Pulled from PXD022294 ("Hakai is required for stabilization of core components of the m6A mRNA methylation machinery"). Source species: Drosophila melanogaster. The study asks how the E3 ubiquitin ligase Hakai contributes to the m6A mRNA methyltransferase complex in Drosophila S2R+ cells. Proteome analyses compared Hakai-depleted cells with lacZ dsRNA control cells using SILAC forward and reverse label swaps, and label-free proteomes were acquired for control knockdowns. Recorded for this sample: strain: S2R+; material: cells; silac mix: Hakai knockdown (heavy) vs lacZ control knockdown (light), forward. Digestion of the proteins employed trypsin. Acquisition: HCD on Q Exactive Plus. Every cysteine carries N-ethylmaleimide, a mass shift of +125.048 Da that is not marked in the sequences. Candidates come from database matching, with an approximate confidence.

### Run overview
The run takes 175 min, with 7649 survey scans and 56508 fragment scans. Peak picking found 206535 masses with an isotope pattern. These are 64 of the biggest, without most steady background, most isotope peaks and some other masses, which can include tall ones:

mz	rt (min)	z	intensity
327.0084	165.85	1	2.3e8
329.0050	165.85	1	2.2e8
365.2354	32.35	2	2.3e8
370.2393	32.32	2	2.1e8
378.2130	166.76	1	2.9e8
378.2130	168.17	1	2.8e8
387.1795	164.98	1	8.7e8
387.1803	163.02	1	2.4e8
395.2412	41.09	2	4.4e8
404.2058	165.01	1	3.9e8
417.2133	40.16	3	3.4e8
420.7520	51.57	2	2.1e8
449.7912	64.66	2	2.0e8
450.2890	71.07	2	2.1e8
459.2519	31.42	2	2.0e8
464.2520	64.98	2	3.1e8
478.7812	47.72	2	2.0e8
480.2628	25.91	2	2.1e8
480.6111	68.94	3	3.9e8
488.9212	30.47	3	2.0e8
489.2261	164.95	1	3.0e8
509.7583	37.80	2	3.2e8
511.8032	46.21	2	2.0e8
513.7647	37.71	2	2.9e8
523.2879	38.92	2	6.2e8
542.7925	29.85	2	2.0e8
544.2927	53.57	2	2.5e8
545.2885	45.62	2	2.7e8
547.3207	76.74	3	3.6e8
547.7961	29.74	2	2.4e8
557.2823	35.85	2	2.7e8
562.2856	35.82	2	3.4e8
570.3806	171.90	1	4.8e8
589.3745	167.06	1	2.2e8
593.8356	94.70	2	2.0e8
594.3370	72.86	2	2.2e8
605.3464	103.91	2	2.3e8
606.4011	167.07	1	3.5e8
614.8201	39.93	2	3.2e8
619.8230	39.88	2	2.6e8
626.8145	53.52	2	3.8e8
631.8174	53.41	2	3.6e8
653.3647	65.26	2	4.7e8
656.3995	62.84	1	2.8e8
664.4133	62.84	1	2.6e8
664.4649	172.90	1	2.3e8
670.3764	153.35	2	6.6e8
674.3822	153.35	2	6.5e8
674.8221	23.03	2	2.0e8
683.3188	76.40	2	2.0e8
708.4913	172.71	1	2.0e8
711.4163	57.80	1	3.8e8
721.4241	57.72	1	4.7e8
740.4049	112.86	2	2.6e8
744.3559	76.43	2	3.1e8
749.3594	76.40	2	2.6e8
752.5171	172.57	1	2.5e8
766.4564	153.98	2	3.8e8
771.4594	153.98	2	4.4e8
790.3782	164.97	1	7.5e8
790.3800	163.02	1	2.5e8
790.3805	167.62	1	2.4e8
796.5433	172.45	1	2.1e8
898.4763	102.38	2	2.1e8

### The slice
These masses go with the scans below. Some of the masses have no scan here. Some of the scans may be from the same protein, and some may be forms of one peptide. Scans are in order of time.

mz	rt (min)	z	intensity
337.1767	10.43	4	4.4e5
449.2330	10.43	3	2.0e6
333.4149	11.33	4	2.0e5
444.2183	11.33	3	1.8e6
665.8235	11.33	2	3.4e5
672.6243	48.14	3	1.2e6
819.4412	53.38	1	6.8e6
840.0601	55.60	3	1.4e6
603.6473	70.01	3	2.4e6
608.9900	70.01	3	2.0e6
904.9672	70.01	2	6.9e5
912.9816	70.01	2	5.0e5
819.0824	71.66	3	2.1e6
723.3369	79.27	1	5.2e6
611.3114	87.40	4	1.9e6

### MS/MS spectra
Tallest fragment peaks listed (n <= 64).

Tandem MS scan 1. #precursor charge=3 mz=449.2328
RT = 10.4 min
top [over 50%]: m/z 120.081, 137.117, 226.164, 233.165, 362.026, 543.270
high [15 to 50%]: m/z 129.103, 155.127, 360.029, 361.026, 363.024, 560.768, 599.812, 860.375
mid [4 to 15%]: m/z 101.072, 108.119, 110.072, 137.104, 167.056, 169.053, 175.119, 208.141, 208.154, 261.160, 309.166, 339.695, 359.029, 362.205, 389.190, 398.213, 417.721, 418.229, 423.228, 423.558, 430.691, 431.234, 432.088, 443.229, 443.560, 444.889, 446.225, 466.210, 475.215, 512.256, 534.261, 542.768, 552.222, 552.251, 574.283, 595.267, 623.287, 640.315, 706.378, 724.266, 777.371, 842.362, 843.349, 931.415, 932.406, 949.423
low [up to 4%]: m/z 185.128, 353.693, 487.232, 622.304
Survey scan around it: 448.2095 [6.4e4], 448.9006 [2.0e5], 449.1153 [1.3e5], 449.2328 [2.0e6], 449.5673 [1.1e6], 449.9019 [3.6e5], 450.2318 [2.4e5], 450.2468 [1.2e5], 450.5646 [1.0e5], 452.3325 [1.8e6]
Fragment annotation: y1 +K[Label:13C(6)15N(2)] = 155.127, y2 +A = 226.164, y4 +GD = 398.213, y5 +N = 512.256, y6 +Q = 640.315, y7 +H = 777.371, y7++ = 389.190, y9 +GD = 949.423, y9++ = 475.215, y10++ +K[Label:13C(6)15N(2)] = 543.270, y11++ +I = 599.812, b2 +FI = 261.160, b6 = 706.378, b6++ = 353.693, b7++ +Q = 417.721, b10++ +NGD = 560.768, y1-H2O = 137.117, y2-H2O = 208.154, y6-H2O = 622.304, y6-NH3 = 623.287, y9-H2O = 931.415, y9-H2O++ = 466.210, y10-H2O++ = 534.261, b10-NH3++ = 552.251, a2 = 233.165, p-H2O+++ = 443.229, p-NH3+++ = 443.560, K[Label:13C(6)15N(2)]GD internal = 309.166, K[Label:13C(6)15N(2)]GDH internal = 446.225, imm Q = 101.072, imm H = 110.072, imm F = 120.081
Likeliest peptide: FIK[Label:13C(6)15N(2)]GDHQNGDAK[Label:13C(6)15N(2)], probability 99%
Protein: alpha-glucosidase (CD98hc, A0A0B4KGE4)

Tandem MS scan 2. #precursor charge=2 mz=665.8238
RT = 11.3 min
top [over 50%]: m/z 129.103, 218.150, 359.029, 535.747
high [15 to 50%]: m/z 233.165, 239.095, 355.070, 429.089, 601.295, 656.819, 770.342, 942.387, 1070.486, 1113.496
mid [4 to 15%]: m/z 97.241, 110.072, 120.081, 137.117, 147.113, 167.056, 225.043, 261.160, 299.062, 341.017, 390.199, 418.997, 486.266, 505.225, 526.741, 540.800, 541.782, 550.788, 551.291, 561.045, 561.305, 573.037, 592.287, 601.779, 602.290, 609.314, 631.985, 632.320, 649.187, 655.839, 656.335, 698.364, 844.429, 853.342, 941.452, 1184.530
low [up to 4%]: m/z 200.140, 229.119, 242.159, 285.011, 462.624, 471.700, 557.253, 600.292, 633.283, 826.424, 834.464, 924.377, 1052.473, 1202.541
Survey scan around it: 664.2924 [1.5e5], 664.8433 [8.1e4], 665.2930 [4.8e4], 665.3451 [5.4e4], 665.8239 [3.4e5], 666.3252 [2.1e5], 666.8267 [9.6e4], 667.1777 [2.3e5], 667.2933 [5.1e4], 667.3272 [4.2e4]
Relative to scan 1, the neutral mass is about 15.04 Da lighter. Shared peaks include that scan's b2. Moved by the same mass, divided by the ion's charge: scan 1's y10++ to 535.747, y11++ to 592.287.
Fragment annotation: y1 +K = 147.113, y2 +A = 218.150, y4 +GD = 390.199, y5 +N[Deamidated] = 505.225, y6 +Q = 633.283, y7 +H = 770.342, y9 +GD = 942.387, y9++ = 471.700, y10 +K = 1070.486, y10++ = 535.747, y11++ +I = 592.287, b2 +FI = 261.160, b5 +KGD = 561.305, b6 +H = 698.364, b7 +Q = 826.424, b8 +N[Deamidated] = 941.452, b10 +GD = 1113.496, b10++ = 557.253, b11 +A = 1184.530, y1-H2O = 129.103, y2-H2O = 200.140, y9-H2O = 924.377, y10-H2O = 1052.473, y10-H2O++ = 526.741, a2 = 233.165, p-H2O++ = 656.819, imm H = 110.072, imm F = 120.081
Likeliest peptide: FIKGDHQN[Deamidated]GDAK, probability 99%
Protein: alpha-glucosidase (CD98hc, A0A0B4KGE4)

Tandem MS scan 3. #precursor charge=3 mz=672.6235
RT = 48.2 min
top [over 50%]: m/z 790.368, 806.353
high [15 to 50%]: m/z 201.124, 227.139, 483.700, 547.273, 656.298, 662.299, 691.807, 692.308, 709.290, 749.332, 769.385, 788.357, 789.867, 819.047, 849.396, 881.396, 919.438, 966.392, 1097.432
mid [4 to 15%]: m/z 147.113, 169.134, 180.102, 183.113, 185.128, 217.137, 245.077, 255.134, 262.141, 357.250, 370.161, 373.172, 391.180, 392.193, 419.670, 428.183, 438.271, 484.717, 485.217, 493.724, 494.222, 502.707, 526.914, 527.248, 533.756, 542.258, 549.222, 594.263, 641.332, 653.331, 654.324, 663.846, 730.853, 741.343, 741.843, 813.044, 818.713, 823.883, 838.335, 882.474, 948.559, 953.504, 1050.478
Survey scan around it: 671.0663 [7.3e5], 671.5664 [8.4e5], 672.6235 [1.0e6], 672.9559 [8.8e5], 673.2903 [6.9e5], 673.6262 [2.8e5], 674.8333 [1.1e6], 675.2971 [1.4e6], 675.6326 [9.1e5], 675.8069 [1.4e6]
Fragment annotation: y1 +K = 147.113, y2 +D = 262.141, y3 +E = 391.180, y5 +GV = 547.273, y6 +N[Deamidated] = 662.299, y7 +S = 749.332, y8 +G = 806.353, y9 +L = 919.438, y10 +M = 1050.478, b7 = 594.263, b8 +D = 709.290, b9 +E = 838.335, b9++ = 419.670, b10 +Q = 966.392, b10++ = 483.700, b11 +M = 1097.432, b11++ = 549.222, y3-H2O = 373.172, DE internal = 245.077
Likeliest peptide: AAHADGADEQMLGSN[Deamidated]GVEDK, probability 90%
Protein: alpha-glucosidase (CD98hc, A0A0B4KGE4)

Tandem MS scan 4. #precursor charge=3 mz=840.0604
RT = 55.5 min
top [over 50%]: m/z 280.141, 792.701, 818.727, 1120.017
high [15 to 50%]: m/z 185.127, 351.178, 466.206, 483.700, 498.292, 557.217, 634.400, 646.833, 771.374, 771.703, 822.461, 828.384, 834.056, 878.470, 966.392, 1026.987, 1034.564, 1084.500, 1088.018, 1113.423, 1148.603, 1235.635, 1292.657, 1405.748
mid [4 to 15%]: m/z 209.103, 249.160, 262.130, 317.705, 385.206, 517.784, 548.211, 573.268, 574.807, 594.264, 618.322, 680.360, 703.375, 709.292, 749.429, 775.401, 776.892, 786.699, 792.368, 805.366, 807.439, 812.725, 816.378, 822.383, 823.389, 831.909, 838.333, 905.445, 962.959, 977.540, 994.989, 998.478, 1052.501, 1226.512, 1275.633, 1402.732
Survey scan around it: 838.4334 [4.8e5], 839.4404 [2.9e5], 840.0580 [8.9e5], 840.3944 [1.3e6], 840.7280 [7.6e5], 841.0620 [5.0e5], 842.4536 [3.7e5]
Relative to scan 3, this peptide measures about 502.31 Da heavier. The peaks in common include scan 3's b7, b8, b9, b10 and b10++.
Fragment annotation: y1 +R[Label:13C(6)15N(4)] = 185.127, y3 +AE = 385.206, y4 +L = 498.292, y5 +K[Label:13C(6)15N(2)] = 634.400, y5++ = 317.705, y6 +D = 749.429, y7 +E = 878.470, y8 +V = 977.540, y9 +G = 1034.564, y9++ = 517.784, y10 +N = 1148.603, y10++ = 574.807, y11 +S = 1235.635, y11++ = 618.322, y12 +G = 1292.657, y12++ = 646.833, y13 +L = 1405.748, y13++ = 703.375, y14++ +M[Oxidation] = 776.892, y16++ +EQ = 905.445, y17++ +D = 962.959, y18++ +A = 998.478, y19++ +G = 1026.987, y20++ +D = 1084.500, y21++ +A = 1120.017, y22+++ +H = 792.701, y23+++ +A = 816.378, b3 +AAH = 280.141, b4 +A = 351.178, b5 +D = 466.206, b7 +GA = 594.264, b8 +D = 709.292, b9 +E = 838.333, b10 +Q = 966.392, b10++ = 483.700, b11 +M[Oxidation] = 1113.423, b11++ = 557.217, b12 +L = 1226.512, y12-NH3 = 1275.633, y15-H2O++ = 831.909, y19-CH4SO++ = 994.989, y20-CH4SO++ = 1052.501, y21-CH4SO++ = 1088.018, b3-H2O = 262.130, b11-H2O++ = 548.211, p-CH4SO+++ = 818.727, p-H2O+++ = 834.056, AH internal = 209.103
Likeliest peptide: AAHADGADEQM[Oxidation]LGSNGVEDK[Label:13C(6)15N(2)]LAER[Label:13C(6)15N(4)], probability 99%
Protein: alpha-glucosidase (CD98hc, A0A0B4KGE4)

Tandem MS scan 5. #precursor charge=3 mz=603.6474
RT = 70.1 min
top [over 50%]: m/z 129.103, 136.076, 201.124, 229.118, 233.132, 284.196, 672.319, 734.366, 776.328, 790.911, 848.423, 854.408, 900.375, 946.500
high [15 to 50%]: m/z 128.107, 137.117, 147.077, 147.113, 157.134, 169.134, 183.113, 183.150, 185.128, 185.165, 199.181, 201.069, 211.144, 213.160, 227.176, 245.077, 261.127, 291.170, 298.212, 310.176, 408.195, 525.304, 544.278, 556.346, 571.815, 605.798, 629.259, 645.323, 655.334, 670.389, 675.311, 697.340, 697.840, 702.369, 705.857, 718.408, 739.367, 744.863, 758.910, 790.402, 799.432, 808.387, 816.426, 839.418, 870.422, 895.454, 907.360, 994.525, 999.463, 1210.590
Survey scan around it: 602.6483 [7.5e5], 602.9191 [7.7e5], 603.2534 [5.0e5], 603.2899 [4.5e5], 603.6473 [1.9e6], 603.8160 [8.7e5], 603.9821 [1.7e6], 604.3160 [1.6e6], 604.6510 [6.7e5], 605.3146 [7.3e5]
Fragment annotation: y1 +K = 147.113, y8 = 854.408, y12 = 1210.590, y12++ = 605.798, y13++ +V = 655.334, y14++ +T = 705.857, y15++ +G = 734.366, y16++ +I = 790.911, y17++ +D = 848.423, b2 +ID = 229.118, y1-H2O = 129.103, y14-NH3++ = 697.340, y15-CH4SO++ = 702.369, y16-CH4SO++ = 758.910, y17-CH4SO++ = 816.426, y17-H2O++ = 839.418, a2 = 201.124, y14-NH3++ isotope = 697.840
Likeliest peptide: IDIGTVNGGKPAFTGM[Oxidation]SK, probability 90%
Protein: alpha-glucosidase (CD98hc, A0A0B4KGE4)
Probable second peptide in the scan: KPAEVTEDEYTSFYK (3+), giving y2 = 310.176, b5 = 525.304, y4 = 544.278, y5 = 645.323, y6 = 808.387, b8 = 870.422, b9 = 999.463

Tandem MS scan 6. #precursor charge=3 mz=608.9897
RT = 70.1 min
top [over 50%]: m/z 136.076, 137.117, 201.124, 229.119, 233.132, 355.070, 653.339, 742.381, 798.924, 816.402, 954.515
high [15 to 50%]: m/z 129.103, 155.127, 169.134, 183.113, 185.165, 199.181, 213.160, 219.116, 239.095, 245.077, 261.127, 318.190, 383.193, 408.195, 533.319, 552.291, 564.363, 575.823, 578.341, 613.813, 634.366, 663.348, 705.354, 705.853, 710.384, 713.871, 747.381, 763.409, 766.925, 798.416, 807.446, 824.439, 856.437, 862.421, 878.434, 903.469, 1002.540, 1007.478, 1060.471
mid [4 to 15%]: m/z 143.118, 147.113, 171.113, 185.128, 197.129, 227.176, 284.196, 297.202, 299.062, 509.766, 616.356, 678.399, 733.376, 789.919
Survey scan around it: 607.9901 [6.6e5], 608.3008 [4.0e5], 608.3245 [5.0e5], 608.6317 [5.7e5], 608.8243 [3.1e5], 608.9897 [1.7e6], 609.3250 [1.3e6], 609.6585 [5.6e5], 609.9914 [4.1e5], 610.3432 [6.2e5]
Against scan 5, the neutral mass is about 16.03 Da heavier. The peaks in common include that scan's b2. Moved by the same mass, divided by the ion's charge: that scan's y12++ to 613.813, y13++ to 663.348, y14++ to 713.871, y15++ to 742.381, y16++ to 798.924.
Fragment annotation: y1 +K[Label:13C(6)15N(2)] = 155.127, y7++ = 383.193, y8 +P = 862.421, y12++ = 613.813, y13++ +V = 663.348, y14++ +T = 713.871, y15++ +G = 742.381, y16++ +I = 798.924, y17++ +D = 856.437, b2 +ID = 229.119, y1-H2O = 137.117, y14-NH3++ = 705.354, y15-CH4SO++ = 710.384, y15-H2O++ = 733.376, y16-CH4SO++ = 766.925, y16-H2O++ = 789.919, y17-CH4SO++ = 824.439, a2 = 201.124
Likeliest peptide: IDIGTVNGGK[Label:13C(6)15N(2)]PAFTGM[Oxidation]SK[Label:13C(6)15N(2)], probability 99%
Protein: alpha-glucosidase (CD98hc, A0A0B4KGE4)

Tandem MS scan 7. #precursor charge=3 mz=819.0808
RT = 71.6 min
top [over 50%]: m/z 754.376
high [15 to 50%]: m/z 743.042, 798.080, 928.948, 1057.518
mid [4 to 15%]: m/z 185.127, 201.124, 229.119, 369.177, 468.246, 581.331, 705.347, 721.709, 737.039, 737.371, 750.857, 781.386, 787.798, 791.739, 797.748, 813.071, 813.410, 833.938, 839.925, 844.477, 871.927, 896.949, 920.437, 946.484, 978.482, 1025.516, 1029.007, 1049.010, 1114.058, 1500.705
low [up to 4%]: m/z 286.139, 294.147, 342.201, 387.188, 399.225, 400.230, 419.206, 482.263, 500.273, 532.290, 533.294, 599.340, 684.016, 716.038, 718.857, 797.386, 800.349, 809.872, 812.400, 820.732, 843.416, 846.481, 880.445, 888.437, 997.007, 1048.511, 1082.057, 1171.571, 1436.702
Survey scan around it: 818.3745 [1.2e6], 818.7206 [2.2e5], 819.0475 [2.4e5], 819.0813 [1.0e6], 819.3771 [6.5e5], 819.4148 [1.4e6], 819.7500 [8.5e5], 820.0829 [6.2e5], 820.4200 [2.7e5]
Against scan 5, this peptide measures about 646.30 Da heavier. Recurring here: scan 5's b2. Shifted by that mass, divided by the ion's charge: scan 5's y8 to 1500.705 (y13 here), y12++ to 928.948 (y17++ here), y13++ to 978.482 (y18++ here), y14++ to 1029.007 (y19++ here), y15++ to 1057.518 (y20++ here).
Fragment annotation: y2 +M[Oxidation]K = 294.147, y7 = 880.445, y13 = 1500.705, y13++ = 750.857, y15++ +GK = 843.416, y16++ +G = 871.927, y17++ +N = 928.948, y18++ +V = 978.482, y19++ +T = 1029.007, y20++ +G = 1057.518, y20+++ = 705.347, y21++ +I = 1114.058, y21+++ = 743.042, y22++ +D = 1171.571, y22+++ = 781.386, b2 +ID = 229.119, b3 +I = 342.201, b4 +G = 399.225, b5 +T = 500.273, b6 +V = 599.340, y13-CH4SO = 1436.702, y13-CH4SO++ = 718.857, y16-CH4SO++ = 839.925, y17-CH4SO++ = 896.949, y17-NH3++ = 920.437, y18-CH4SO++ = 946.484, y19-CH4SO++ = 997.007, y20-CH4SO++ = 1025.516, y20-H2O++ = 1048.511, y20-NH3++ = 1049.010, y21-CH4SO++ = 1082.057, b5-H2O = 482.263, b6-H2O = 581.331, a2 = 201.124, p-CH4SO+++ = 797.748, p-H2O+++ = 813.071, p-NH3+++ = 813.410, DIG internal = 286.139, KEE-H2O internal = 369.177, KEE internal = 387.188, p-CH4SO+++ isotope = 798.080
Likeliest peptide: IDIGTVNGGKPAFTGM[Oxidation]SKEELM[Oxidation]K, probability 99%
Protein: alpha-glucosidase (CD98hc, A0A0B4KGE4)

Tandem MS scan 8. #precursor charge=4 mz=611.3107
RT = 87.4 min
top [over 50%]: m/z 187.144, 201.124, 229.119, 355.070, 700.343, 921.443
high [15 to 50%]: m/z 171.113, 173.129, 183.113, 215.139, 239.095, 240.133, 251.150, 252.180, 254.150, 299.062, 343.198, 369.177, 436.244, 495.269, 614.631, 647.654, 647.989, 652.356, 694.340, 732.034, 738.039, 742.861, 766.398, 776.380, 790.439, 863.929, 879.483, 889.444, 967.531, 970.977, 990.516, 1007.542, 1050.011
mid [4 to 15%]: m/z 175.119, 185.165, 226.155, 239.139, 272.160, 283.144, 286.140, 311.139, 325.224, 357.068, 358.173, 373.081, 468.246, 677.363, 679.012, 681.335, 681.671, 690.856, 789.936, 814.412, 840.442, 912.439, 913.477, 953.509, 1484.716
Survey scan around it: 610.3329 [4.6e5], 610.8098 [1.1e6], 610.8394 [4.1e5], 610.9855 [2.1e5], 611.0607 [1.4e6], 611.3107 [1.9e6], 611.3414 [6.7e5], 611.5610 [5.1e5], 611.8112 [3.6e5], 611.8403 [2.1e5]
Fragment annotation: y12++ = 694.340, y13 +P = 1484.716, y13++ = 742.861, y16++ +GGK = 863.929, y17++ +N[Deamidated] = 921.443, y17+++ = 614.631, y18++ +V = 970.977, y18+++ = 647.654, y19+++ +T = 681.335, y20++ +G = 1050.011, y20+++ = 700.343, y21+++ +I = 738.039, y22+++ +D = 776.380, b2 +ID = 229.119, y17-CH4SO++ = 889.444, y17-H2O++ = 912.439, a2 = 201.124, IGT-H2O internal = 254.150, IGT internal = 272.160, DIG internal = 286.140, N[Deamidated]GGK internal = 358.173, y18+++ isotope = 647.989, y19+++ isotope = 681.671
Likeliest peptide: IDIGTVN[Deamidated]GGKPAFTGMSKEELM[Oxidation]K picked at isotope +2, probability 25%; else none of these, probability 75%
Protein: alpha-glucosidase (CD98hc, A0A0B4KGE4), if the peptide is right

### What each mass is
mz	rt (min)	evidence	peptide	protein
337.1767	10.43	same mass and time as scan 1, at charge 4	FIK[Label:13C(6)15N(2)]GDHQNGDAK[Label:13C(6)15N(2)]	CD98hc
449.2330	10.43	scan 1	FIK[Label:13C(6)15N(2)]GDHQNGDAK[Label:13C(6)15N(2)]	CD98hc
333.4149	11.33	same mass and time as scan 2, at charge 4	FIKGDHQN[Deamidated]GDAK	CD98hc
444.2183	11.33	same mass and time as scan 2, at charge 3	FIKGDHQN[Deamidated]GDAK	CD98hc
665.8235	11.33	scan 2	FIKGDHQN[Deamidated]GDAK	CD98hc
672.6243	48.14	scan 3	AAHADGADEQMLGSN[Deamidated]GVEDK	CD98hc
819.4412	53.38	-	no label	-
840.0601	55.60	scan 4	AAHADGADEQM[Oxidation]LGSNGVEDK[Label:13C(6)15N(2)]LAER[Label:13C(6)15N(4)]	CD98hc
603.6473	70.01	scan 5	IDIGTVNGGKPAFTGM[Oxidation]SK	CD98hc
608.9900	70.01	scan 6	IDIGTVNGGK[Label:13C(6)15N(2)]PAFTGM[Oxidation]SK[Label:13C(6)15N(2)]	CD98hc
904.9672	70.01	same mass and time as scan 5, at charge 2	IDIGTVNGGKPAFTGM[Oxidation]SK	CD98hc
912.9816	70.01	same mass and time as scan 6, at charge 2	IDIGTVNGGK[Label:13C(6)15N(2)]PAFTGM[Oxidation]SK[Label:13C(6)15N(2)]	CD98hc
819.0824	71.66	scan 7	IDIGTVNGGKPAFTGM[Oxidation]SKEELM[Oxidation]K	CD98hc
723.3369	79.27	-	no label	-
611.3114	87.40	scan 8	IDIGTVN[Deamidated]GGKPAFTGMSKEELM[Oxidation]K picked at isotope +2 (only a guess)	CD98hc, if the peptide is right

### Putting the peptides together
- Scans 1, 2, 3, 4, 5, 6 and 7: 5 peptides of alpha-glucosidase (CD98hc, A0A0B4KGE4). These scans cover residues 71-94 and 100-134 of its 629 residues. Scan 8 may belong here too.